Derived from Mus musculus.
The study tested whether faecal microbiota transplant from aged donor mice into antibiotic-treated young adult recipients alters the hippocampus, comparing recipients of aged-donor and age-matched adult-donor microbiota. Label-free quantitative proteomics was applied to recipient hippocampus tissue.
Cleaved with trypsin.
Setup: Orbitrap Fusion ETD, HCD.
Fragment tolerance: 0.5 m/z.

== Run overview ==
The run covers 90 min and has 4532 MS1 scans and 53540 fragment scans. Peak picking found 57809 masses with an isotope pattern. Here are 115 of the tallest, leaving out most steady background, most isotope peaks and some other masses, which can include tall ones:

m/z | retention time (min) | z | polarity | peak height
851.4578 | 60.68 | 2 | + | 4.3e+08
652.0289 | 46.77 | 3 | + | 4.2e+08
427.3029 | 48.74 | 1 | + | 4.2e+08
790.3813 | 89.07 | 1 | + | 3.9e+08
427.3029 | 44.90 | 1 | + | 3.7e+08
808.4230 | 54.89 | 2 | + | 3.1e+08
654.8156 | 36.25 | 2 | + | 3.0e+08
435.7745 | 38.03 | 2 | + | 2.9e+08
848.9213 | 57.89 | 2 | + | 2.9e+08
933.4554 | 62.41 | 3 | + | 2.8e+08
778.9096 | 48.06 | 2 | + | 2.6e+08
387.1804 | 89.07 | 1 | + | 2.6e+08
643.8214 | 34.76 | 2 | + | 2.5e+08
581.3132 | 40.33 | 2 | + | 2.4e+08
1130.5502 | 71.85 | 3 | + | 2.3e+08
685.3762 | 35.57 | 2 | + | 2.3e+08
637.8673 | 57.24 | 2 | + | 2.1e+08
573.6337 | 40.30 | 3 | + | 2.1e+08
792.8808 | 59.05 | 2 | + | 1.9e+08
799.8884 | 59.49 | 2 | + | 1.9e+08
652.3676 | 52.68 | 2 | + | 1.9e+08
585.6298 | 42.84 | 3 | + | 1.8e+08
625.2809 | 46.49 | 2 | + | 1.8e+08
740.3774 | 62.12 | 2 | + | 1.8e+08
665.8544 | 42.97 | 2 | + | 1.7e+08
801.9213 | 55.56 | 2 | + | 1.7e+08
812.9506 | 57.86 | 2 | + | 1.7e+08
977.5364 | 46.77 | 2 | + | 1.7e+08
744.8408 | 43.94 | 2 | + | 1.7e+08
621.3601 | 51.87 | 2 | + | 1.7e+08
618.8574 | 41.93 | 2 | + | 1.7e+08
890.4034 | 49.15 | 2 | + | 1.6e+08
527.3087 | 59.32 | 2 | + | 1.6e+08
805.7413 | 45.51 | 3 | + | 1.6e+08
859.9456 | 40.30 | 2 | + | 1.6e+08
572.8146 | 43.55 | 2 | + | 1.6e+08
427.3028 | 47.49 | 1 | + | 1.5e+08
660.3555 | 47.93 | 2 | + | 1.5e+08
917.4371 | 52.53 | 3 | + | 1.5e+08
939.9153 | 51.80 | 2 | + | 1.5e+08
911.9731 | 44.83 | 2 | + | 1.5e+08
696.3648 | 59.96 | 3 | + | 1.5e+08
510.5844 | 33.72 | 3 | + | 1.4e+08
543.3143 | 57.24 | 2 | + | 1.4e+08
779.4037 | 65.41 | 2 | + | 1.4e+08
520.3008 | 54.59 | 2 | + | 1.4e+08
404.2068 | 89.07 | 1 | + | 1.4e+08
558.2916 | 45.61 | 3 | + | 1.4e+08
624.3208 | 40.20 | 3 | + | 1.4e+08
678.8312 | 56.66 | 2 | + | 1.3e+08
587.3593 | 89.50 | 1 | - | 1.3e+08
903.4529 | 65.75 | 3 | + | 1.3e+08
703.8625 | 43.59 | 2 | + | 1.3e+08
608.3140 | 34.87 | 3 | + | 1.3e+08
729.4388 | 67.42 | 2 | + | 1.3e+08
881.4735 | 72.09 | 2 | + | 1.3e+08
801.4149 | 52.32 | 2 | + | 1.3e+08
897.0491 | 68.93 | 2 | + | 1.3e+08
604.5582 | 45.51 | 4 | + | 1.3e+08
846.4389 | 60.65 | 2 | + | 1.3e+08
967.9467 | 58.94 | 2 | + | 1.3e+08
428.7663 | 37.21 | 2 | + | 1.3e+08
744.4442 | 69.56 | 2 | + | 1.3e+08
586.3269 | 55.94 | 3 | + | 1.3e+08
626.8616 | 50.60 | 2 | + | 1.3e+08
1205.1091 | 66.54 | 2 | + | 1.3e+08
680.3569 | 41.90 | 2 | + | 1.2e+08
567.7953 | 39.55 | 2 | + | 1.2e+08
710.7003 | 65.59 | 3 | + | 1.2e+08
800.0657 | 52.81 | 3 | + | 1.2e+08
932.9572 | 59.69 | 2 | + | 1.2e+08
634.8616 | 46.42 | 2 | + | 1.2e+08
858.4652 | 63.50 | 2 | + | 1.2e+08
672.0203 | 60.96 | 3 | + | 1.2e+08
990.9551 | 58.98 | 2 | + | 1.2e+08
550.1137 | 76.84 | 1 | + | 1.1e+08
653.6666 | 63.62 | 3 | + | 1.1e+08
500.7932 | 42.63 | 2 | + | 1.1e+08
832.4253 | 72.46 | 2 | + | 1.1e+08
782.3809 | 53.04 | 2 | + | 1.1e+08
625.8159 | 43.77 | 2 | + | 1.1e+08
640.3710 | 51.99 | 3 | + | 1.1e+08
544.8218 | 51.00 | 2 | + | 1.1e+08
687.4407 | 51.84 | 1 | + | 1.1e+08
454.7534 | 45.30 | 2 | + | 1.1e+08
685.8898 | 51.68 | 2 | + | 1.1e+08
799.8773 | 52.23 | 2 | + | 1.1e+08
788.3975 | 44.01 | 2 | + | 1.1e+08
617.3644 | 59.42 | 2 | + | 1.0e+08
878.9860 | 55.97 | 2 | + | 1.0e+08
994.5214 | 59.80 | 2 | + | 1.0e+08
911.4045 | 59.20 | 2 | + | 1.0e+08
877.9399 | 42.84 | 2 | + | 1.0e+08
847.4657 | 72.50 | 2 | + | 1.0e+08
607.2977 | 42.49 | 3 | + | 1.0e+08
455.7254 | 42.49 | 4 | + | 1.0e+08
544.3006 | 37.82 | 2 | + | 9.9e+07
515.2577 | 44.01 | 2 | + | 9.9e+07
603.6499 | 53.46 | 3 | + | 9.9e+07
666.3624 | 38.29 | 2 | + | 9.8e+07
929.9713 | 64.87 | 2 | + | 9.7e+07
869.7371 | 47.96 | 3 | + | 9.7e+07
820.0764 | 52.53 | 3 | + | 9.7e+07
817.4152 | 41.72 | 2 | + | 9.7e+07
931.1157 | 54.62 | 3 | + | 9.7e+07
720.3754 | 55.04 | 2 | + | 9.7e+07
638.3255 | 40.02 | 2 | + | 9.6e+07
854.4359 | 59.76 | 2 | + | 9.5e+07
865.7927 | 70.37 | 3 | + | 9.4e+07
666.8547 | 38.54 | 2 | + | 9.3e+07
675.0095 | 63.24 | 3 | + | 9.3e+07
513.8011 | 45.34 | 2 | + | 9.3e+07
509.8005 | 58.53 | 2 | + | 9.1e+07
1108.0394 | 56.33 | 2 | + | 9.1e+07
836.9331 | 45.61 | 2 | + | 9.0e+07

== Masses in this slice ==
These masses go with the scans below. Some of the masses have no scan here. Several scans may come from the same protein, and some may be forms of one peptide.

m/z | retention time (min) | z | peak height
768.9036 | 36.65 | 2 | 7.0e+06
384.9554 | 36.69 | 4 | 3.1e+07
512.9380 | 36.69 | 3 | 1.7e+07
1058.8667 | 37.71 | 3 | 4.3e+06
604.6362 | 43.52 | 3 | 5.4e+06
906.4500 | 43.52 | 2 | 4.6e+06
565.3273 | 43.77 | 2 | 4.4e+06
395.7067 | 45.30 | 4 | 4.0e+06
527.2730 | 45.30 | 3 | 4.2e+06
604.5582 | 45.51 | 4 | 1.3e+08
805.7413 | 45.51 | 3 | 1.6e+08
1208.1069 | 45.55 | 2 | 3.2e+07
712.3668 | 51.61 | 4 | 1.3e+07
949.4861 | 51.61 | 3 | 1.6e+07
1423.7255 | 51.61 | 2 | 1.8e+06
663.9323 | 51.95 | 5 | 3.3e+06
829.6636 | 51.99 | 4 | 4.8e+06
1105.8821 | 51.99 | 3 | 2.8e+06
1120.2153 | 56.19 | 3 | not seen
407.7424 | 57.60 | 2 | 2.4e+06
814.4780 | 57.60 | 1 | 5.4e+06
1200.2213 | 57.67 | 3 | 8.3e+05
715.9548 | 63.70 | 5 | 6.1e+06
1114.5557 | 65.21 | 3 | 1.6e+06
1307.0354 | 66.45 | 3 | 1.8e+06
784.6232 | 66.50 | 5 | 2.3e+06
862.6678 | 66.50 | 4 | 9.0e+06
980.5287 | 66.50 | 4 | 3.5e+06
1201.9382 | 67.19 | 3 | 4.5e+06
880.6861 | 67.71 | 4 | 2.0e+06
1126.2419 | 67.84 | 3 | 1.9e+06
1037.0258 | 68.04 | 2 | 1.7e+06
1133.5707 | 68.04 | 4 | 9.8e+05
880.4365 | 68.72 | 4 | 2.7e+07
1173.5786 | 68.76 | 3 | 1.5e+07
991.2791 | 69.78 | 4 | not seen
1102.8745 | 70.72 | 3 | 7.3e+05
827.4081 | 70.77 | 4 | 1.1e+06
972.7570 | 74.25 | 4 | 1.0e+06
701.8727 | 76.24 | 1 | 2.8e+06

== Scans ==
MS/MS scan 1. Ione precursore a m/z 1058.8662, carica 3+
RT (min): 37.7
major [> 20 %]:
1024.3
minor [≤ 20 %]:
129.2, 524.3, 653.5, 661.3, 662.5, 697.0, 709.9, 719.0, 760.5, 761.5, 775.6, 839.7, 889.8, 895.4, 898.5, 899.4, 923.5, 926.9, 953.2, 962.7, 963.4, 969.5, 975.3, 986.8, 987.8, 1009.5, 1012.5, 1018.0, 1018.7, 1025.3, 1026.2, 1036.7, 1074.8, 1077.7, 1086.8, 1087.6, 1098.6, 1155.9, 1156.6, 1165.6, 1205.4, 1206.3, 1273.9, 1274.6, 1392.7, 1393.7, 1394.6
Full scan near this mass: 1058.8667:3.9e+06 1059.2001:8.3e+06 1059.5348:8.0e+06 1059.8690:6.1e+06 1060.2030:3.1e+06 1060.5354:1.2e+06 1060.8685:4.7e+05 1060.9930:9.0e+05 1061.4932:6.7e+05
Peptide matches:
#1 QLFHPEQLITGKEDAANN[Deamidated]YARGHYTIGK isolated at M+2	long shot
#2 QLFHPEQLITGKEDAAN[Deamidated]NYARGHYTIGK isolated at M+2	long shot
Source protein: Tubulin alpha-1A chain (Tuba1a, P68369) (or a close relative), if the peptide is right
Marked peaks (first sequence): nothing assigned

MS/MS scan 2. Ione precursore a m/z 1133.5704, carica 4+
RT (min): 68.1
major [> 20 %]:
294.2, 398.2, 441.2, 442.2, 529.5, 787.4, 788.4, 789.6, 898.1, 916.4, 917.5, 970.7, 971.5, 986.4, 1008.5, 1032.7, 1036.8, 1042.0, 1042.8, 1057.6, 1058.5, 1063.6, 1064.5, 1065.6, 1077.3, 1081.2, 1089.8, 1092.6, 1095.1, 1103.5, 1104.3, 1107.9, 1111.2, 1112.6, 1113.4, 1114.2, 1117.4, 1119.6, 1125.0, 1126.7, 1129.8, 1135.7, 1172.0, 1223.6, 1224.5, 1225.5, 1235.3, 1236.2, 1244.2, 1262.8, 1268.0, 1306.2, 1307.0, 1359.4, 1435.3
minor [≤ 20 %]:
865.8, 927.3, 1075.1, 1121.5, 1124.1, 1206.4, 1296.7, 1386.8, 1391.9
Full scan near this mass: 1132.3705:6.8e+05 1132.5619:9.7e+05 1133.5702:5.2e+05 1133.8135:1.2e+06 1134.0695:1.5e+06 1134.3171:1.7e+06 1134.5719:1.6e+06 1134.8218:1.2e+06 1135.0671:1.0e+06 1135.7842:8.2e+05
Peptide matches:
#1 [Carbamyl]-IHFPLATYAPVISAEKAYHEQLSVAEITNAC[Carbamidomethyl]FEPANQMVK	long shot
Source protein: Tubulin alpha-1A chain (Tuba1a, P68369) (or a close relative), if the peptide is right
Marked peaks: 787.4 -> y7 | 916.4 -> y8 | 1063.6 -> y9 | 1223.6 -> y10 | 294.2 -> b2 | 441.2 -> b3 | 1057.6 -> b9 | 529.5 -> b9++ | 1077.3 -> b19++ | 970.7 -> b26+++ | 1042.0 -> b28+++ | 1103.5 -> b30+++ | 1296.7 -> b23-H2O++ | 1008.5 -> b18++ or b27+++ | 788.4 -> y7 isotope | 917.5 -> y8 isotope | 1058.5 -> b9 isotope | 1064.5 -> y9 isotope

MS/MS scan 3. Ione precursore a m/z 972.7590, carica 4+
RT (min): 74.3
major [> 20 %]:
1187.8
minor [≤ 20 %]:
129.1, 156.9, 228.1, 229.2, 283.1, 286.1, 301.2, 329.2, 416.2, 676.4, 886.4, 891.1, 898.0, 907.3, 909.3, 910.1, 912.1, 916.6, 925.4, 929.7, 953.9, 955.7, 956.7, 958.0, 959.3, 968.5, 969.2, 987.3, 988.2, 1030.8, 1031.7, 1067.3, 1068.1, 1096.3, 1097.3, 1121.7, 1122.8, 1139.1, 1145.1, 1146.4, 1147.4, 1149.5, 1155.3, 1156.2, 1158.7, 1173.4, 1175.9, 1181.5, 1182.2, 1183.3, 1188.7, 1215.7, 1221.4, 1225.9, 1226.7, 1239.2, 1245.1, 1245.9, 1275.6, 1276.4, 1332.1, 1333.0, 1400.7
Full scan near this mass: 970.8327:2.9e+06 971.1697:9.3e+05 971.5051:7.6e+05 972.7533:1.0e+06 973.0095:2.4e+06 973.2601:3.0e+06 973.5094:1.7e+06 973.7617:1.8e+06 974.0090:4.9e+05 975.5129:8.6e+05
Peptide matches:
#1 [Carbamyl]-LATPTYGDLNHLVSATMSGVTTSLRFPGQLNADLRK	very likely
Source protein: Tubulin beta-3 chain (Tubb3, Q9ERD7)
Marked peaks: 416.2 -> y3 | 1030.8 -> y19++ | 1182.2 -> y22++ | 1225.9 -> y23++ | 1067.3 -> y30+++ | 1221.4 -> y34+++ | 156.9 -> b1 | 228.1 -> b2 | 329.2 -> b3 | 301.2 -> a3

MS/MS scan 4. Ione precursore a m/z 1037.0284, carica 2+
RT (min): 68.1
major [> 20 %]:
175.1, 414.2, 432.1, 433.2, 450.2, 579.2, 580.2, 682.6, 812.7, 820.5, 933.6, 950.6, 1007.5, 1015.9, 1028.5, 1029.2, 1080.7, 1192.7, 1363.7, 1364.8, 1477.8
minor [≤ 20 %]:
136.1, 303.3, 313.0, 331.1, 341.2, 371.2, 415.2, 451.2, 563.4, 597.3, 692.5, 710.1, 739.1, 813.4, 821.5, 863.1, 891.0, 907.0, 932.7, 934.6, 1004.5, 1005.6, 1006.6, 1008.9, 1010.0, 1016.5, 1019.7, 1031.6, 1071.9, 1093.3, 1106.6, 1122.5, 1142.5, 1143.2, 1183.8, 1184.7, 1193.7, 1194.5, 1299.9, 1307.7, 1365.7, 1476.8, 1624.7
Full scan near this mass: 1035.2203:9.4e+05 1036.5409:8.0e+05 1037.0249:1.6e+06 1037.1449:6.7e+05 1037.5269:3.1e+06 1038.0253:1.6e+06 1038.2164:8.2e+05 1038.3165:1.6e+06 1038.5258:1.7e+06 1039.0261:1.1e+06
Peptide matches:
#1 [Carbamyl]-MSSTFIGNSTAIQELFKR	likely
Source protein: Tubulin beta-3 chain (Tubb3, Q9ERD7), if the peptide is right
Marked peaks: 303.3 -> y2 | 563.4 -> y4 | 692.5 -> y5 | 820.5 -> y6 | 933.6 -> y7 | 1004.5 -> y8 | 1192.7 -> y10 | 1363.7 -> y12 | 682.6 -> y12++ | 1476.8 -> y13 | 739.1 -> y13++ | 812.7 -> y14++ | 863.1 -> y15++ | 907.0 -> y16++ | 597.3 -> b5 | 331.1 -> b3-H2O | 432.1 -> b4-H2O | 579.2 -> b5-H2O | 1122.5 -> b11-H2O | 175.1 -> y1 or b1 | 450.2 -> y3 or b4 | 1028.5 -> prec-H2O++ | 433.2 -> b4-H2O isotope | 580.2 -> b5-H2O isotope | 821.5 -> y6 isotope | 934.6 -> y7 isotope | 1005.6 -> y8 isotope | 1193.7 -> y10 isotope

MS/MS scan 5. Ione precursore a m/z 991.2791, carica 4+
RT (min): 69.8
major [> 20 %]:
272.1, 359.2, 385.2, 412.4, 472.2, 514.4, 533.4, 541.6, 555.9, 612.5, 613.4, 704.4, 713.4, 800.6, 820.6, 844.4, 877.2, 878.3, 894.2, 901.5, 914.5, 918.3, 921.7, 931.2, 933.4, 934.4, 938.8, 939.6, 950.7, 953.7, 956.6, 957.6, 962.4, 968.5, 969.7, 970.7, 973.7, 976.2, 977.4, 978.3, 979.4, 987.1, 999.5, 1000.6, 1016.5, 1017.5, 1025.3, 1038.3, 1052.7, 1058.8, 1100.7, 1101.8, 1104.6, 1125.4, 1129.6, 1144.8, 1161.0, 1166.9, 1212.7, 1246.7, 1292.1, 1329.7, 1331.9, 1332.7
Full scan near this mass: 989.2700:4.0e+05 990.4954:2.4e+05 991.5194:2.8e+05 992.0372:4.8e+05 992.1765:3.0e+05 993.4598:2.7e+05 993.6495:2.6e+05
Peptide matches:
#1 [Carbamyl]-AGPHKEIYPYVIQELRPTLNELGISTPEELGLDKV	long shot
Source protein: Cytochrome c oxidase subunit 5A, mitochondrial (Cox5a, P12787), if the peptide is right
Marked peaks: 999.5 -> y9 | 1100.7 -> y10 | 914.5 -> y17++ | 969.7 -> b16++ | 1125.4 -> b19++ | 1246.7 -> b21++ | 1331.9 -> b23++ | 987.1 -> prec-H2O++++ | 1000.6 -> y9 isotope

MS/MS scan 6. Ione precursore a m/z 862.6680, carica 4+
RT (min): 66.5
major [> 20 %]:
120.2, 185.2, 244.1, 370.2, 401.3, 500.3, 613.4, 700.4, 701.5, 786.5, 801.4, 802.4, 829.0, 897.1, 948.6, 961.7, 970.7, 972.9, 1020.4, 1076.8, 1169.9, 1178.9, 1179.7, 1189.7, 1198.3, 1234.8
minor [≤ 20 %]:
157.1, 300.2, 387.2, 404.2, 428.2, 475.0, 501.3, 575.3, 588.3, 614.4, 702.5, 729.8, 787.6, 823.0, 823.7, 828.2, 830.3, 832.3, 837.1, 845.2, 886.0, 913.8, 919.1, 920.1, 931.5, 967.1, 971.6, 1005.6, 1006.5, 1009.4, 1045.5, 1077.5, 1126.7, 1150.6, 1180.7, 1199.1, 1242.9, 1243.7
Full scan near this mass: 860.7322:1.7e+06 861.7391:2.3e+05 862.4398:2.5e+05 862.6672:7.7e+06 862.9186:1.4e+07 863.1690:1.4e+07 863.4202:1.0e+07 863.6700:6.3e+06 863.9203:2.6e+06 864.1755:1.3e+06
Peptide matches: unassigned

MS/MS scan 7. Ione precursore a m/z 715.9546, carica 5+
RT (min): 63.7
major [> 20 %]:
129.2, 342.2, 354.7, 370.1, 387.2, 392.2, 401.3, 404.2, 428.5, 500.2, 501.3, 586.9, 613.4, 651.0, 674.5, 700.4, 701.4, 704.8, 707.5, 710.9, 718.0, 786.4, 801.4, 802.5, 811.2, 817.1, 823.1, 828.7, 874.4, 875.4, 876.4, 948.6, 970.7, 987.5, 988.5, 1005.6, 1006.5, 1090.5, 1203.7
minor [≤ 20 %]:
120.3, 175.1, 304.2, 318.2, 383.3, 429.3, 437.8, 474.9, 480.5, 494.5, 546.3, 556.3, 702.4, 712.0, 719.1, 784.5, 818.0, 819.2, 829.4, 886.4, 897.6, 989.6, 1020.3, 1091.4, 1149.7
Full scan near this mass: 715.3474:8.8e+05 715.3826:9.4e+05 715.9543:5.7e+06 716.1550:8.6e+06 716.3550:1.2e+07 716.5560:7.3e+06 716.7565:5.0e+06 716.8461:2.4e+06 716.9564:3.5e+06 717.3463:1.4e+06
Peptide matches:
#1 KLADQC[Carbamidomethyl]TGLQGFLVFHSFGGGTGSGFTSLLM[Carbamidomethyl]ER	long shot
Source protein: Tubulin alpha-1A chain (Tuba1a, P68369) (or a close relative), if the peptide is right
Marked peaks: 175.1 -> y1 | 304.2 -> y2 | 428.5 -> b4 | 556.3 -> b5 | 874.4 -> b8 | 437.8 -> b8++ | 987.5 -> b9 | 494.5 -> b9++ | 586.9 -> b11++ | 823.1 -> b24+++ | 120.3 -> imm(F) | 875.4 -> b8 isotope | 988.5 -> b9 isotope

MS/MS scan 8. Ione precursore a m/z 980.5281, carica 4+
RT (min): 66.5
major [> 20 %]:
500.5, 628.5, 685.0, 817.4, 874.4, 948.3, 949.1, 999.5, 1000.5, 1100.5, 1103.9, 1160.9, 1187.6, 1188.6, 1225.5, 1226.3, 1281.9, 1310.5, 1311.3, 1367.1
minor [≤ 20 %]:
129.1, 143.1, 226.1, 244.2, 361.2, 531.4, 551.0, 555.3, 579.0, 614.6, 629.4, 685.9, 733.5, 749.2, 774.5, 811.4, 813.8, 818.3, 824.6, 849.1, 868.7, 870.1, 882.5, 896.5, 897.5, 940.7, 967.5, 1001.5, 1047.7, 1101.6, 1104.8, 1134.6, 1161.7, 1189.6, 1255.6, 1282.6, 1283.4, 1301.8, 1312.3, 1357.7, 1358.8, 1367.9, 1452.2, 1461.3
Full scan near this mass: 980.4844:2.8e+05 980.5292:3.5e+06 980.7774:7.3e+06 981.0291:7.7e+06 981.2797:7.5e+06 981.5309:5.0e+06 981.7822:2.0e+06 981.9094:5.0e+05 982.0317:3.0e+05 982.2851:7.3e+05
Peptide matches:
#1 AGPHKEIYPYVIQELRPTLNELGISTPEELGLDKV	near certain
Source protein: Cytochrome c oxidase subunit 5A, mitochondrial (Cox5a, P12787)
Marked peaks: 361.2 -> y3 | 531.4 -> y5 | 999.5 -> y9 | 500.5 -> y9++ | 1100.5 -> y10 | 551.0 -> y10++ | 1187.6 -> y11 | 1357.7 -> y13 | 129.1 -> b2 | 226.1 -> b3 | 733.5 -> b7 | 896.5 -> b8 | 579.0 -> b10++ | 1255.6 -> b11 | 628.5 -> b11++ | 685.0 -> b12++ | 749.2 -> b13++ | 813.8 -> b14++ | 870.1 -> b15++ | 948.3 -> b16++ | 1103.9 -> b19++ | 1160.9 -> b20++ | 817.4 -> b21+++ | 1281.9 -> b22++ | 1310.5 -> b23++ | 1367.1 -> b24++ | 940.7 -> b25+++ | 1282.6 -> y12-H2O | 1225.5 -> b21++ or b33+++ | 897.5 -> b8 isotope | 1000.5 -> y9 isotope | 1101.6 -> y10 isotope | 1188.6 -> y11 isotope | 1283.4 -> y12-H2O isotope | 1358.8 -> y13 isotope

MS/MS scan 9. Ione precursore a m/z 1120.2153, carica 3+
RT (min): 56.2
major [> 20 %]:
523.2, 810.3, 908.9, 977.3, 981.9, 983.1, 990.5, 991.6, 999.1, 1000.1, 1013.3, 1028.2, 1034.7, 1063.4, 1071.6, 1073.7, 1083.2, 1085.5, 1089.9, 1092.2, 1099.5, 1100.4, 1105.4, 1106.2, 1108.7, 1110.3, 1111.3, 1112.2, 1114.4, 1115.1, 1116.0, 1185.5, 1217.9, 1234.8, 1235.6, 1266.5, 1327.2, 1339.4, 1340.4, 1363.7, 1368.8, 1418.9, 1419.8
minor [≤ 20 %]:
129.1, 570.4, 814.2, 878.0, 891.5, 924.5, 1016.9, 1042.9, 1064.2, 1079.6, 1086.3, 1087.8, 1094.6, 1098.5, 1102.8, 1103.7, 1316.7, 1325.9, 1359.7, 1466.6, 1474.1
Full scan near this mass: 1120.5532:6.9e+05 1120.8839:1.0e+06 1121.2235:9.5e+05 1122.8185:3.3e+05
Peptide matches: no peptide assigned

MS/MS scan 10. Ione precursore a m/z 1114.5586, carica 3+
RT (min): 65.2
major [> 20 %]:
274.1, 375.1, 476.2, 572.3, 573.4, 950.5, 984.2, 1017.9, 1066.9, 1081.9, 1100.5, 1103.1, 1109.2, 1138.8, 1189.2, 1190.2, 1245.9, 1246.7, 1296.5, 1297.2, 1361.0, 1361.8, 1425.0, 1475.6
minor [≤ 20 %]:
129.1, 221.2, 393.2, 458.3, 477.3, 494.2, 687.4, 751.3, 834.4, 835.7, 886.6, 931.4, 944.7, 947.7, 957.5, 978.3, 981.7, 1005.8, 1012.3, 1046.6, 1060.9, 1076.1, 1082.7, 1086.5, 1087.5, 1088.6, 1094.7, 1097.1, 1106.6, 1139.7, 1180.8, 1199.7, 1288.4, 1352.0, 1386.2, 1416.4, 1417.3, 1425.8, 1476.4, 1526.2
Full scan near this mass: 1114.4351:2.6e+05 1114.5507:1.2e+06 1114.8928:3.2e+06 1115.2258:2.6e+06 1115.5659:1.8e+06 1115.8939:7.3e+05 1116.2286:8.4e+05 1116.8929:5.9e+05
Peptide matches:
#1 [Carbamyl]-TFTTQETITNAETAKEWFLEAAKDPSAVAK	very likely
Source protein: Glucose-6-phosphate isomerase (Gpi, P06745)
Marked peaks: 572.3 -> y6 | 687.4 -> y7 | 886.6 -> y9 | 957.5 -> y10 | 1086.5 -> y11 | 1199.7 -> y12 | 931.4 -> y17++ | 981.7 -> y18++ | 1081.9 -> y20++ | 1138.8 -> y21++ | 1189.2 -> y22++ | 1245.9 -> y23++ | 1296.5 -> y24++ | 1361.0 -> y25++ | 1425.0 -> y26++ | 1475.6 -> y27++ | 984.2 -> y27+++ | 1526.2 -> y28++ | 1017.9 -> y28+++ | 1066.9 -> y29+++ | 393.2 -> b3 | 494.2 -> b4 | 751.3 -> b6 | 129.1 -> y1-H2O | 458.3 -> y5-NH3 | 274.1 -> b2-H2O | 375.1 -> b3-H2O | 476.2 -> b4-H2O | 834.4 -> b7-H2O | 477.3 -> b4-H2O isotope | 573.4 -> y6 isotope | 1087.5 -> y11 isotope

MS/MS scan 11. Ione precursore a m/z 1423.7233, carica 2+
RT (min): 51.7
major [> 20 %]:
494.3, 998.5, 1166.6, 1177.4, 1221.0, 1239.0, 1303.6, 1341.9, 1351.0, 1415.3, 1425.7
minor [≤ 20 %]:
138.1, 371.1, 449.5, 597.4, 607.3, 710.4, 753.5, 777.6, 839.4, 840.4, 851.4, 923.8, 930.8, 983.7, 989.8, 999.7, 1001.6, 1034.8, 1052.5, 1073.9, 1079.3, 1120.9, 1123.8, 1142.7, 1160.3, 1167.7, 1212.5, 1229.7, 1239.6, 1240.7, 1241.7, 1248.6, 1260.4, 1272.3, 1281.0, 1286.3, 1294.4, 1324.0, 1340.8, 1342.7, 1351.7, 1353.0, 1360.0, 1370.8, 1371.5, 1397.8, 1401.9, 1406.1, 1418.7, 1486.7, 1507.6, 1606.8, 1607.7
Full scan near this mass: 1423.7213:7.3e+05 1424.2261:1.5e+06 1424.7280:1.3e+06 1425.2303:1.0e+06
Peptide matches:
#1 KIEPELEGSSAVTSHDSSTNGLISFIK	near certain
Source protein: Glucose-6-phosphate isomerase (Gpi, P06745)
Marked peaks: 494.3 -> y4 | 607.3 -> y5 | 777.6 -> y7 | 1166.6 -> y11 | 1418.7 -> y13 | 753.5 -> y14++ | 1606.8 -> y15 | 1239.0 -> y24++ | 1303.6 -> y25++ | 371.1 -> b3 | 597.4 -> b5 | 710.4 -> b6 | 839.4 -> b7 | 1240.7 -> b12 | 1401.9 -> y13-NH3 | 1229.7 -> y24-H2O++ | 1052.5 -> b10-H2O | 1341.9 -> b13 or b26-H2O++ | 1351.0 -> b26++ or y26-H2O++ | 840.4 -> b7 isotope | 1167.7 -> y11 isotope | 1241.7 -> b12 isotope

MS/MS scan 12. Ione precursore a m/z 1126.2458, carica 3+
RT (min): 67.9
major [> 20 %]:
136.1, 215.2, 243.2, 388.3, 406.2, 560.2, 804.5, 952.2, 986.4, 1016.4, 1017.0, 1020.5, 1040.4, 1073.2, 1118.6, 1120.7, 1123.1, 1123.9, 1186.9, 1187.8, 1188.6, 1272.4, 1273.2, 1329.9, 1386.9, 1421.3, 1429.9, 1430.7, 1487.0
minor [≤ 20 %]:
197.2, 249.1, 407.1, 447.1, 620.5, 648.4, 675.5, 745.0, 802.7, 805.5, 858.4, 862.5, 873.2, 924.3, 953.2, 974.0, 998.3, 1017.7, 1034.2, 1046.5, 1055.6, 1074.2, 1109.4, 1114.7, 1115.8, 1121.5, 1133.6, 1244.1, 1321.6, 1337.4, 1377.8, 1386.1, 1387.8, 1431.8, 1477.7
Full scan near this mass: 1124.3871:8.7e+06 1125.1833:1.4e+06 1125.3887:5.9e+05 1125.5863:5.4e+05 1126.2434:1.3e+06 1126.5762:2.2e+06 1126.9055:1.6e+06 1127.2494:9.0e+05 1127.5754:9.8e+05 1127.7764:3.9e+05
Peptide matches:
#1 ELYLSNNGIEVIEGLENNNKLTMLDIASNR	near certain
Source protein: Protein phosphatase 1 regulatory subunit 7 (Ppp1r7, Q3UM45)
Marked peaks: 447.1 -> y4 | 560.2 -> y5 | 675.5 -> y6 | 1020.5 -> y9 | 802.7 -> y14++ | 952.2 -> y17++ | 1016.4 -> y18++ | 1073.2 -> y19++ | 1186.9 -> y21++ | 1244.1 -> y22++ | 1272.4 -> y23++ | 1386.1 -> y25++ | 1429.9 -> y26++ | 243.2 -> b2 | 406.2 -> b3 | 388.3 -> b3-H2O | 215.2 -> a2 | 1123.1 -> y20++ or b20++ | 1133.6 -> y10 or b10 | 136.1 -> imm(Y) | 407.1 -> b3 isotope

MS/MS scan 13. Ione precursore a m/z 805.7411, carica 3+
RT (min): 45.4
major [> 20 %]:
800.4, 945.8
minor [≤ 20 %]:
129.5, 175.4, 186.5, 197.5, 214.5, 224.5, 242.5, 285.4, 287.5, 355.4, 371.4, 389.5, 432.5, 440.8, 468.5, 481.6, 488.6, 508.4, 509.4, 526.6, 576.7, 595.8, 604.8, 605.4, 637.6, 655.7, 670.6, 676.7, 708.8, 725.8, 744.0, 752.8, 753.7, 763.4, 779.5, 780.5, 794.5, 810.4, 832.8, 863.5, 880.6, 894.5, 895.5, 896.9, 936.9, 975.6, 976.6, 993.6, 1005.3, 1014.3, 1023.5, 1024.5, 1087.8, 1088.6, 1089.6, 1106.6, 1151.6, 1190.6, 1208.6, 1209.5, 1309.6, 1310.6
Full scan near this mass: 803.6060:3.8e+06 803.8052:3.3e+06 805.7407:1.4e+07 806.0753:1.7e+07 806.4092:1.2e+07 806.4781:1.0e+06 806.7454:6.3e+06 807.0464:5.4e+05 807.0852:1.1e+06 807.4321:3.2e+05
Peptide matches:
#1 QLFHPEQLITGKEDAANNYAR	near certain
Source protein: Tubulin alpha-1A chain (Tuba1a, P68369) (or a close relative)
Marked peaks: 637.6 -> y5 | 779.5 -> y7 | 894.5 -> y8 | 1023.5 -> y9 | 576.7 -> y10++ | 1208.6 -> y11 | 1309.6 -> y12 | 655.7 -> y12++ | 945.8 -> y17++ | 1014.3 -> y18++ | 1087.8 -> y19++ | 389.5 -> b3 | 993.6 -> b8 | 1106.6 -> b9 | 509.4 -> b4-NH3 | 976.6 -> b8-NH3 | 1089.6 -> b9-NH3 | 780.5 -> y7 isotope | 895.5 -> y8 isotope | 1024.5 -> y9 isotope | 1209.5 -> y11 isotope | 1310.6 -> y12 isotope

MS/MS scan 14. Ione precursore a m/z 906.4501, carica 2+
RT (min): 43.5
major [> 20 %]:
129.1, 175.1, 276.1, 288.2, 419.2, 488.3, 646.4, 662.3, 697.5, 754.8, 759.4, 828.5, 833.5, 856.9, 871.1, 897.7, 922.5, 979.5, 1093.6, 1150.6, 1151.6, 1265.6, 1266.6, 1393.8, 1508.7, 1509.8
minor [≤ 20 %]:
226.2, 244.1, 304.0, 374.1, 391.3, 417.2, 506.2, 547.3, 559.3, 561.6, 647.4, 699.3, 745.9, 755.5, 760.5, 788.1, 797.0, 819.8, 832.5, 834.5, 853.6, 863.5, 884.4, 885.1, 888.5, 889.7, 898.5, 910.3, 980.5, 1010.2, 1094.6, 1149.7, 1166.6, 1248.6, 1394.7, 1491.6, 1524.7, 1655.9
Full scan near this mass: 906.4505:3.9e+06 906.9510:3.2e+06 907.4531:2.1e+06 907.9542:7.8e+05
Peptide matches:
#1 STLDFIRFEGEVENR	near certain
Source protein: A-kinase anchoring protein 17A (Akap17a, A0AAA9WW07)
Marked peaks: 175.1 -> y1 | 646.4 -> y5 | 832.5 -> y7 | 979.5 -> y8 | 1248.6 -> y10 | 417.2 -> b4 | 833.5 -> b7 | 1166.6 -> b10 | 1149.7 -> b10-NH3 | 897.7 -> prec-H2O++ | 647.4 -> y5 isotope | 834.5 -> b7 isotope

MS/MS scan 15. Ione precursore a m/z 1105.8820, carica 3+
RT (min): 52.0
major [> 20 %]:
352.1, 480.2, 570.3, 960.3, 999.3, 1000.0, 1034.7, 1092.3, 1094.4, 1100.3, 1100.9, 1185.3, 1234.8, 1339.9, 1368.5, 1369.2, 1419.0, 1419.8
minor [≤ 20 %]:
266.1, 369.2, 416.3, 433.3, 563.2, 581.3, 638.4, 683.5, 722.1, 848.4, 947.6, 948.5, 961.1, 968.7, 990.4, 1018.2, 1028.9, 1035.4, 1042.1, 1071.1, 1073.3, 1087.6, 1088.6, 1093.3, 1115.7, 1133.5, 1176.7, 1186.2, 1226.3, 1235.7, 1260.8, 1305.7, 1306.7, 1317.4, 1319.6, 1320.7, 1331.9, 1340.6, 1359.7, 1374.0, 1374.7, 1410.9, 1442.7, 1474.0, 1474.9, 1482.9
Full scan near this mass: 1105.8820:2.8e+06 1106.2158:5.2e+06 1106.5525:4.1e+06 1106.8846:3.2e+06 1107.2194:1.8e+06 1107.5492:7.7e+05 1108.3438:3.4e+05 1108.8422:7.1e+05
Peptide matches:
#1 VDHQTGPIVWGEPGTNGQHAFYQLIHQGTK	near certain
Source protein: Glucose-6-phosphate isomerase (Gpi, P06745)
Marked peaks: 433.3 -> y4 | 570.3 -> y5 | 683.5 -> y6 | 1087.6 -> y9 | 1305.7 -> y11 | 722.1 -> y12++ | 999.3 -> y18++ | 1092.3 -> y20++ | 1185.3 -> y21++ | 1339.9 -> y24++ | 1368.5 -> y25++ | 1419.0 -> y26++ | 1482.9 -> y27++ | 1034.7 -> y28+++ | 352.1 -> b3 | 480.2 -> b4 | 581.3 -> b5 | 638.4 -> b6 | 848.4 -> b8 | 947.6 -> b9 | 1133.5 -> b10 | 1319.6 -> b12 | 1260.8 -> b23++ | 1317.4 -> b24++ | 1374.0 -> b25++ | 416.3 -> y4-NH3 | 1474.0 -> y27-H2O++ | 563.2 -> b5-H2O | 1234.8 -> y22++ or y10 | 1100.3 -> prec-H2O+++ | 948.5 -> b9 isotope | 1306.7 -> y11 isotope | 1320.7 -> b12 isotope

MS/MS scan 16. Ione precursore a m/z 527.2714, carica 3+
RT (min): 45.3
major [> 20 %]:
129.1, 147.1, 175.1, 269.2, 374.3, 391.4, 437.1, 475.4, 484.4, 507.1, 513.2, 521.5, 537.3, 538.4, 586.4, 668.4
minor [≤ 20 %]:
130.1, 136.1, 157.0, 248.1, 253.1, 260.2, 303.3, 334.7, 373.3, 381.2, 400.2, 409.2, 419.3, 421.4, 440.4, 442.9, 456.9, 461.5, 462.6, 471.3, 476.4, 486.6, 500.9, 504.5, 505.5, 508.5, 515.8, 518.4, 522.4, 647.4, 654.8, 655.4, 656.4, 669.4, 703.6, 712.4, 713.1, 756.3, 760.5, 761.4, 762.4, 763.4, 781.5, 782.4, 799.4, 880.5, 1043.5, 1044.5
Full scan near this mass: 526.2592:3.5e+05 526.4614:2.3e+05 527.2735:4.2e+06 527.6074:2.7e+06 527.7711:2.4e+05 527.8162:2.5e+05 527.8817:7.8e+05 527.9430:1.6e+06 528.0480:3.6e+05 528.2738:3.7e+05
Peptide matches:
#1 [Carbamyl]-LDHKFDLMYAKR	very likely
Source protein: Tubulin alpha-1A chain (Tuba1a, P68369) (or a close relative)
Marked peaks: 175.1 -> y1 | 303.3 -> y2 | 374.3 -> y3 | 668.4 -> y5 | 334.7 -> y5++ | 781.5 -> y6 | 586.4 -> y9++ | 654.8 -> y10++ | 437.1 -> y10+++ | 712.4 -> y11++ | 409.2 -> b3 | 799.4 -> b6 | 400.2 -> b6++ | 456.9 -> b7++ | 129.1 -> a1 | 381.2 -> a3 | 157.0 -> b1 or y1-H2O | 269.2 -> b4++ or y4++ | 513.2 -> b8-H2O++ or y8-H2O++ | 537.3 -> y4 or b4 | 703.6 -> b11++ or y11-H2O++ | 1043.5 -> b8 or y8 | 521.5 -> prec-H2O+++ | 136.1 -> imm(Y) | 669.4 -> y5 isotope

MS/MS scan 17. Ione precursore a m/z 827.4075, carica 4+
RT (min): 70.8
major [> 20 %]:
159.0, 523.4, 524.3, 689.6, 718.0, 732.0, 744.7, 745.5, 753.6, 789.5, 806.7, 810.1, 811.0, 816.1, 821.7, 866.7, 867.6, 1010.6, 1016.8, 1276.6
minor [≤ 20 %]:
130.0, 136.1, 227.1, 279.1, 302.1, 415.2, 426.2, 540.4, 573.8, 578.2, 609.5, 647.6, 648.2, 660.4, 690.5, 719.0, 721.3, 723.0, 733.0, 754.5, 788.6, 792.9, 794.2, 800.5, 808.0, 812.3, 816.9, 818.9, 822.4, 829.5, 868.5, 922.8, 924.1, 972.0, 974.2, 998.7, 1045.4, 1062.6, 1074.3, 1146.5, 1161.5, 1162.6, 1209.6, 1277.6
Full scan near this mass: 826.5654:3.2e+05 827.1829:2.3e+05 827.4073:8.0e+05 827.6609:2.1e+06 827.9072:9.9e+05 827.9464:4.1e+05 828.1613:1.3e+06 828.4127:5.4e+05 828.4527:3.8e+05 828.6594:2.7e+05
Peptide matches:
#1 YDADLENKLVDWIILQC[Carbamidomethyl]AEDIEHPPPGR	near certain
Source protein: Transgelin-3 (Tagln3, Q9R1Q8)
Marked peaks: 426.2 -> y4 | 523.4 -> y5 | 660.4 -> y6 | 789.5 -> y7 | 1146.5 -> y10 | 573.8 -> y10++ | 609.5 -> y11++ | 689.6 -> y12++ | 753.6 -> y13++ | 810.1 -> y14++ | 866.7 -> y15++ | 1010.6 -> y26+++ | 279.1 -> b2 | 1062.6 -> b9 | 1161.5 -> b10 | 1276.6 -> b11 | 732.0 -> b12++ | 788.6 -> b13++ | 578.2 -> b5 or y15+++ | 136.1 -> imm(Y) | 159.0 -> imm(W) | 524.3 -> y5 isotope | 1162.6 -> b10 isotope | 1277.6 -> b11 isotope

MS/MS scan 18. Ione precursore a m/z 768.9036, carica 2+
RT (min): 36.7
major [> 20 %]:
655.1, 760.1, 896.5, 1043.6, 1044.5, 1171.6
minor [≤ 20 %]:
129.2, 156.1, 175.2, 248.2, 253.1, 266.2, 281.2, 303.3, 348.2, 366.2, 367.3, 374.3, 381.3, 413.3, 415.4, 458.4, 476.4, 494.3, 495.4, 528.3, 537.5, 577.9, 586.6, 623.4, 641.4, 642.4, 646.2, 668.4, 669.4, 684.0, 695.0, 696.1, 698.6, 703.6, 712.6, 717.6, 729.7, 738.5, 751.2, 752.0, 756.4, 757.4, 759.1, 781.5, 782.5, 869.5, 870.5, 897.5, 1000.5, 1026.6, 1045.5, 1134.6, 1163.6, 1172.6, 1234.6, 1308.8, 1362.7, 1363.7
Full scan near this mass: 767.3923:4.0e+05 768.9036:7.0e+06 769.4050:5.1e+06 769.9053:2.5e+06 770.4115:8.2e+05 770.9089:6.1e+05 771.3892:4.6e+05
Compared with scan 16, this peptide measures about 43.00 Da lighter. The peaks in common include scan 16's y1, y3, y5, y6, y9++, y10++ and y11++. Moved by the same mass: that scan's b3 to 366.2, b6 to 756.4.
Peptide matches:
#1 LDHKFDLMYAKR	near certain
Source protein: Tubulin alpha-1A chain (Tuba1a, P68369) (or a close relative)
Marked peaks: 175.2 -> y1 | 374.3 -> y3 | 537.5 -> y4 | 668.4 -> y5 | 781.5 -> y6 | 896.5 -> y7 | 1043.6 -> y8 | 1171.6 -> y9 | 586.6 -> y9++ | 655.1 -> y10++ | 712.6 -> y11++ | 366.2 -> b3 | 494.3 -> b4 | 641.4 -> b5 | 756.4 -> b6 | 869.5 -> b7 | 1000.5 -> b8 | 1163.6 -> b9 | 1234.6 -> b10 | 1362.7 -> b11 | 703.6 -> y11-H2O++ | 348.2 -> b3-H2O | 476.4 -> b4-H2O | 623.4 -> b5-H2O | 738.5 -> b6-H2O | 760.1 -> prec-H2O++ | 367.3 -> b3 isotope | 495.4 -> b4 isotope | 642.4 -> b5 isotope | 669.4 -> y5 isotope | 757.4 -> b6 isotope | 782.5 -> y6 isotope | 870.5 -> b7 isotope | 897.5 -> y7 isotope | 1044.5 -> y8 isotope | 1172.6 -> y9 isotope | 1363.7 -> b11 isotope

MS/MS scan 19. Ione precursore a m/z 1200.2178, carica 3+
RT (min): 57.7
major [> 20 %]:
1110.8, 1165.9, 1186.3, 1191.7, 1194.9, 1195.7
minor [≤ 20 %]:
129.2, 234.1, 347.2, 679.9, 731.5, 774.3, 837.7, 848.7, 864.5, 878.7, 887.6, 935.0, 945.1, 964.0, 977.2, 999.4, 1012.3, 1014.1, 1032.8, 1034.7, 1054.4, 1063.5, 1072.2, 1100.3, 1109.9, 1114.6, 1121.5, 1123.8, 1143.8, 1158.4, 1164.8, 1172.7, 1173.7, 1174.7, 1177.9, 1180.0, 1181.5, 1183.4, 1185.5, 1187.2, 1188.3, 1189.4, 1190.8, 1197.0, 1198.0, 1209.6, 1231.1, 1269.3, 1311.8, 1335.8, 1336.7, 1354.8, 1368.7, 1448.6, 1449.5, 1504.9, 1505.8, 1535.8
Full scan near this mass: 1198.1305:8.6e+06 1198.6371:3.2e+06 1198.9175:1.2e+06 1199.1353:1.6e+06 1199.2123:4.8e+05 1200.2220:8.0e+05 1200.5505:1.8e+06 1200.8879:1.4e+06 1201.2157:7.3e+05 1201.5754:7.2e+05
Peptide matches:
#1 K[Carbamyl]EC[Carbamidomethyl]ENC[Carbamidomethyl]DC[Carbamidomethyl]LQGFQLTHSLGGGTGSGMGTLLISK	long shot
#2 [Carbamyl]-KEC[Carbamidomethyl]ENC[Carbamidomethyl]DC[Carbamidomethyl]LQGFQLTHSLGGGTGSGMGTLLISK	long shot
The site of the modification is ambiguous.
Source protein: Tubulin beta-3 chain (Tubb3, Q9ERD7), if the peptide is right
Marked peaks (first sequence): 234.1 -> y2 | 347.2 -> y3 | 731.5 -> y7 | 1063.5 -> y11 | 1164.8 -> y12 | 1335.8 -> y15 | 1535.8 -> y17 | 887.6 -> y19++ | 1231.1 -> y25++ | 1448.6 -> y28++ | 1100.3 -> y31+++ | 864.5 -> b6 | 964.0 -> b15++ | 1032.8 -> b16++ | 1189.4 -> b20++ | 129.2 -> y1-H2O | 878.7 -> y19-H2O++ | 1121.5 -> b8-H2O | 1123.8 -> b18-H2O++ | 1504.9 -> b28-H2O++ | 1336.7 -> y15 isotope

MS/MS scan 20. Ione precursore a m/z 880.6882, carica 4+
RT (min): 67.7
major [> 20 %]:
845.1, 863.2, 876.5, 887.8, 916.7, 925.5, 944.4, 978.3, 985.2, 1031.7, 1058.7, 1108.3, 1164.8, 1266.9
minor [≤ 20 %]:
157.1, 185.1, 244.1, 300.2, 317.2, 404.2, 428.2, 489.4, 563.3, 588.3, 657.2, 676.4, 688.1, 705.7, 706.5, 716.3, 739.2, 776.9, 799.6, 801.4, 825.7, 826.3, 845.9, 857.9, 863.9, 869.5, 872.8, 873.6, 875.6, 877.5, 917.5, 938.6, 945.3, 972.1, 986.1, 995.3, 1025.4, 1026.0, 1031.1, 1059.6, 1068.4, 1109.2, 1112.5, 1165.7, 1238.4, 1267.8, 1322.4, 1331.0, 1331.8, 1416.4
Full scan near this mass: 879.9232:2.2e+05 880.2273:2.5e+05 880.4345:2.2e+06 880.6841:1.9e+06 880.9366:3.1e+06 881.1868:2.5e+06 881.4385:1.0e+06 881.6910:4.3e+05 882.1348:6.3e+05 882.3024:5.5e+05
Peptide matches:
#1 LADQC[Carbamidomethyl]TGLQGFLVFHSFGGGTGSGFTSLLM[Oxidation]ERL	very likely
Source protein: Tubulin alpha-1A chain (Tuba1a, P68369) (or a close relative)
Marked peaks: 563.3 -> y9++ | 873.6 -> y17++ | 1058.7 -> y20++ | 826.3 -> y23+++ | 1266.9 -> y24++ | 1331.0 -> y25++ | 1416.4 -> y27++ | 944.4 -> y27+++ | 1031.7 -> y29+++ | 185.1 -> b2 | 300.2 -> b3 | 428.2 -> b4 | 588.3 -> b5 | 157.1 -> a2 | 887.8 -> b16++ or y25+++ | 978.3 -> y28+++ or y8 | 1322.4 -> b26++ or y25-H2O++ | 876.5 -> prec-H2O++++

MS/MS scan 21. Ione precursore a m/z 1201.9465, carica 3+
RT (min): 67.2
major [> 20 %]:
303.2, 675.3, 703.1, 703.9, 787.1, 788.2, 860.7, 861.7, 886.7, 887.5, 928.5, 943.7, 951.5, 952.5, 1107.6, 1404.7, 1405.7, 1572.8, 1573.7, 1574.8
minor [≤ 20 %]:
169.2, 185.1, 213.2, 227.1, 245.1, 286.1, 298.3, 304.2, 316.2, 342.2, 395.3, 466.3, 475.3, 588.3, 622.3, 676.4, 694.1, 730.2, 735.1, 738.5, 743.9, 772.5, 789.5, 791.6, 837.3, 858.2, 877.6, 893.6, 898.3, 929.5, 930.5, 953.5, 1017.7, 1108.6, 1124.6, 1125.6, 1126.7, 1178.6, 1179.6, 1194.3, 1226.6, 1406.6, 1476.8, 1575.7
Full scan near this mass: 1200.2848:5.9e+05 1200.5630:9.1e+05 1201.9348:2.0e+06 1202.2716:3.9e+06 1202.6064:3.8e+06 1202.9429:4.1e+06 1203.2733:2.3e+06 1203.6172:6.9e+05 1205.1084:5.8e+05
Peptide matches:
#1 VLEVDSERPVTC[Carbamidomethyl]TLDGLFPAPEAGVYLSLGDQR	very likely
Source protein: Intercellular adhesion molecule 5 (Icam5, Q60625)
Marked peaks: 303.2 -> y2 | 475.3 -> y4 | 588.3 -> y5 | 675.3 -> y6 | 951.5 -> y8 | 1107.6 -> y10 | 1178.6 -> y11 | 1404.7 -> y13 | 703.1 -> y13++ | 738.5 -> y14++ | 1572.8 -> y15 | 787.1 -> y15++ | 860.7 -> y16++ | 213.2 -> b2 | 342.2 -> b3 | 772.5 -> b7 | 928.5 -> b8 | 1124.6 -> b10 | 743.9 -> b13++ | 858.2 -> b15++ | 886.7 -> b16++ | 877.6 -> b16-H2O++ | 185.1 -> a2 | 676.4 -> y6 isotope | 952.5 -> y8 isotope | 1108.6 -> y10 isotope | 1125.6 -> b10 isotope | 1179.6 -> y11 isotope | 1405.7 -> y13 isotope

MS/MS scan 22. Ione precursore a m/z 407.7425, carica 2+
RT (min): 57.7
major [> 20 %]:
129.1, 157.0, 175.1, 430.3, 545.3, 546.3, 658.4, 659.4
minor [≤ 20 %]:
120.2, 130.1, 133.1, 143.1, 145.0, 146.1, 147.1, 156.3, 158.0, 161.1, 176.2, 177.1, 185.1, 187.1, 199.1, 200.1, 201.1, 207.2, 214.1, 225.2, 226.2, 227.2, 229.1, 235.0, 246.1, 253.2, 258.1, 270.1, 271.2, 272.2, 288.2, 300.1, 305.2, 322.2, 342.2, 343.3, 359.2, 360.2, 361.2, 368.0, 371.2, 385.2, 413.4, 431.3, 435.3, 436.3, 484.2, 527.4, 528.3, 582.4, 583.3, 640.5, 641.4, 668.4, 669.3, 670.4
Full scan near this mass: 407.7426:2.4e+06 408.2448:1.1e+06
Peptide matches:
#1 [Carbamyl]-IIDAALR	very likely
Source protein: Cytochrome c oxidase subunit 5A, mitochondrial (Cox5a, P12787)
Marked peaks: 175.1 -> y1 | 288.2 -> y2 | 359.2 -> y3 | 430.3 -> y4 | 545.3 -> y5 | 658.4 -> y6 | 157.0 -> b1 | 270.1 -> b2 | 271.2 -> y2-NH3 | 342.2 -> y3-NH3 | 528.3 -> y5-NH3 | 129.1 -> a1 | 360.2 -> y3 isotope | 431.3 -> y4 isotope | 546.3 -> y5 isotope | 659.4 -> y6 isotope

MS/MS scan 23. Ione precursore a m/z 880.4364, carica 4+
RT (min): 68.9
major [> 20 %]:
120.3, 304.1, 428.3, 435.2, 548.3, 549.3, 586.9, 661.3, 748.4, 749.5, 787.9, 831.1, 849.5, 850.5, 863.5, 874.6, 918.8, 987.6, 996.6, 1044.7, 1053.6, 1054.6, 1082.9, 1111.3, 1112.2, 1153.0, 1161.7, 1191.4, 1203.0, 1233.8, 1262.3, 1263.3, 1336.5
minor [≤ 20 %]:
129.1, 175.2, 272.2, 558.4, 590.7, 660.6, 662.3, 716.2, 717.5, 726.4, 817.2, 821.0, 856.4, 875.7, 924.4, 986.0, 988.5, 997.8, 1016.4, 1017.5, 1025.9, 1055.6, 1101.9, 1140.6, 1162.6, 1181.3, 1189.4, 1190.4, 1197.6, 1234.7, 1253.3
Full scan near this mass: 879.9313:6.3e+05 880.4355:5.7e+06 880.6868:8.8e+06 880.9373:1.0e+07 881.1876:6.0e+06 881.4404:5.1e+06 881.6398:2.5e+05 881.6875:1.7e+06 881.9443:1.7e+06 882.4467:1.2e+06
Peptide matches:
#1 KLADQC[Carbamidomethyl]TGLQGFLVFHSFGGGTGSGFTSLLMER	near certain
Source protein: Tubulin alpha-1A chain (Tuba1a, P68369) (or a close relative)
Marked peaks: 175.2 -> y1 | 304.1 -> y2 | 435.2 -> y3 | 548.3 -> y4 | 661.3 -> y5 | 748.4 -> y6 | 849.5 -> y7 | 996.6 -> y8 | 1053.6 -> y9 | 1140.6 -> y10 | 1197.6 -> y11 | 1203.0 -> y23++ | 428.3 -> b4 | 716.2 -> b6 | 874.6 -> b8 | 987.6 -> b9 | 558.4 -> b10++ | 586.9 -> b11++ | 660.6 -> b12++ | 1082.9 -> b20++ | 1111.3 -> b21++ | 1161.7 -> b22++ | 1190.4 -> b23++ | 1233.8 -> b24++ | 1262.3 -> b25++ | 856.4 -> b8-H2O | 1181.3 -> b23-H2O++ | 1253.3 -> b25-H2O++ | 120.3 -> imm(F) | 662.3 -> y5 isotope | 749.5 -> y6 isotope | 850.5 -> y7 isotope | 875.7 -> b8 isotope | 988.5 -> b9 isotope | 997.8 -> y8 isotope | 1054.6 -> y9 isotope

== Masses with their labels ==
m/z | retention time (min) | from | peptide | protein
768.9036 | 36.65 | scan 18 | LDHKFDLMYAKR | Tuba1a (or a close relative)
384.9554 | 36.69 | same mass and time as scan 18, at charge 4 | LDHKFDLMYAKR | Tuba1a (or a close relative)
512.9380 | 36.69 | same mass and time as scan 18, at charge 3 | LDHKFDLMYAKR | Tuba1a (or a close relative)
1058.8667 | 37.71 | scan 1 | QLFHPEQLITGKEDAANN[Deamidated]YARGHYTIGK isolated at M+2 (only a guess) | Tuba1a (or a close relative), if the peptide is right
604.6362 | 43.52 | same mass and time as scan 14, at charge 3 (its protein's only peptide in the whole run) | STLDFIRFEGEVENR | Akap17a (rests on one peptide)
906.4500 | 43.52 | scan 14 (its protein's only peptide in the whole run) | STLDFIRFEGEVENR | Akap17a (rests on one peptide)
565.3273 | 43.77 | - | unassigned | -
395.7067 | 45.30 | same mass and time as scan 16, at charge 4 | [Carbamyl]-LDHKFDLMYAKR | Tuba1a (or a close relative)
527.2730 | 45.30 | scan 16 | [Carbamyl]-LDHKFDLMYAKR | Tuba1a (or a close relative)
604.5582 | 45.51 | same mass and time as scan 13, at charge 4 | QLFHPEQLITGKEDAANNYAR | Tuba1a (or a close relative)
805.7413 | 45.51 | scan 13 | QLFHPEQLITGKEDAANNYAR | Tuba1a (or a close relative)
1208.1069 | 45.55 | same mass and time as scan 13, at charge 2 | QLFHPEQLITGKEDAANNYAR | Tuba1a (or a close relative)
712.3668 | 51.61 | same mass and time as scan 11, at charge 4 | KIEPELEGSSAVTSHDSSTNGLISFIK | Gpi
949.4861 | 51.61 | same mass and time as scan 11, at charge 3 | KIEPELEGSSAVTSHDSSTNGLISFIK | Gpi
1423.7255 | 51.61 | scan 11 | KIEPELEGSSAVTSHDSSTNGLISFIK | Gpi
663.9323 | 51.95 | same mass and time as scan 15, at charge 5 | VDHQTGPIVWGEPGTNGQHAFYQLIHQGTK | Gpi
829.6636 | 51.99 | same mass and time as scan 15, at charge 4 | VDHQTGPIVWGEPGTNGQHAFYQLIHQGTK | Gpi
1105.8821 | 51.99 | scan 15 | VDHQTGPIVWGEPGTNGQHAFYQLIHQGTK | Gpi
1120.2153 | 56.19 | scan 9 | unassigned | -
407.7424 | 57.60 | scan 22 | [Carbamyl]-IIDAALR | Cox5a
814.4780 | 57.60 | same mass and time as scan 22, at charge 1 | [Carbamyl]-IIDAALR | Cox5a
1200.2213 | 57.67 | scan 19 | K[Carbamyl]EC[Carbamidomethyl]ENC[Carbamidomethyl]DC[Carbamidomethyl]LQGFQLTHSLGGGTGSGMGTLLISK (only a guess) | Tubb3, if the peptide is right
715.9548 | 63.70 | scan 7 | KLADQC[Carbamidomethyl]TGLQGFLVFHSFGGGTGSGFTSLLM[Carbamidomethyl]ER (only a guess) | Tuba1a (or a close relative), if the peptide is right
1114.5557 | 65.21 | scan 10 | [Carbamyl]-TFTTQETITNAETAKEWFLEAAKDPSAVAK | Gpi
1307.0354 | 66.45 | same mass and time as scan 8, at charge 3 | AGPHKEIYPYVIQELRPTLNELGISTPEELGLDKV | Cox5a
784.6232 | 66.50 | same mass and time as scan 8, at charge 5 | AGPHKEIYPYVIQELRPTLNELGISTPEELGLDKV | Cox5a
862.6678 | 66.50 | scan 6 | unassigned | -
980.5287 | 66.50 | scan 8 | AGPHKEIYPYVIQELRPTLNELGISTPEELGLDKV | Cox5a
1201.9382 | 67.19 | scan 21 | VLEVDSERPVTC[Carbamidomethyl]TLDGLFPAPEAGVYLSLGDQR | Icam5
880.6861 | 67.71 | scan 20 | LADQC[Carbamidomethyl]TGLQGFLVFHSFGGGTGSGFTSLLM[Oxidation]ERL | Tuba1a (or a close relative)
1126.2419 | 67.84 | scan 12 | ELYLSNNGIEVIEGLENNNKLTMLDIASNR | Ppp1r7
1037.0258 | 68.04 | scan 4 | [Carbamyl]-MSSTFIGNSTAIQELFKR (uncertain) | Tubb3, if the peptide is right
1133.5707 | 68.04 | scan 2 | [Carbamyl]-IHFPLATYAPVISAEKAYHEQLSVAEITNAC[Carbamidomethyl]FEPANQMVK (only a guess) | Tuba1a (or a close relative), if the peptide is right
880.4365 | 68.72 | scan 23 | KLADQC[Carbamidomethyl]TGLQGFLVFHSFGGGTGSGFTSLLMER | Tuba1a (or a close relative)
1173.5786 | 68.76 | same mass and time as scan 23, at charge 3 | KLADQC[Carbamidomethyl]TGLQGFLVFHSFGGGTGSGFTSLLMER | Tuba1a (or a close relative)
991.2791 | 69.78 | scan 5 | [Carbamyl]-AGPHKEIYPYVIQELRPTLNELGISTPEELGLDKV (only a guess) | Cox5a, if the peptide is right
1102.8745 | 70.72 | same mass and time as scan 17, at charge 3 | YDADLENKLVDWIILQC[Carbamidomethyl]AEDIEHPPPGR | Tagln3
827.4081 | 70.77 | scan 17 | YDADLENKLVDWIILQC[Carbamidomethyl]AEDIEHPPPGR | Tagln3
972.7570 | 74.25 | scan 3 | [Carbamyl]-LATPTYGDLNHLVSATMSGVTTSLRFPGQLNADLRK | Tubb3
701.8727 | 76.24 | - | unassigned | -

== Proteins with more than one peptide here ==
- Scans 8 and 22: 2 peptides of Cytochrome c oxidase subunit 5A, mitochondrial (Cox5a, P12787). These scans cover residues 84-90 and 112-146 of its 146 residues. Scan 5 may belong here too.
- Scans 10, 11 and 15: 3 peptides of Glucose-6-phosphate isomerase (Gpi, P06745). These scans cover residues 212-241, 371-400 and 524-550 of its 558 residues.
- Scans 13, 16, 18, 20 and 23: 4 peptides of Tubulin alpha-1A chain (Tuba1a, P68369). These scans cover residues 85-105, 124-157 and 391-402 of its 451 residues. Each could also come from a close relative. Scans 1, 2 and 7 may belong here too.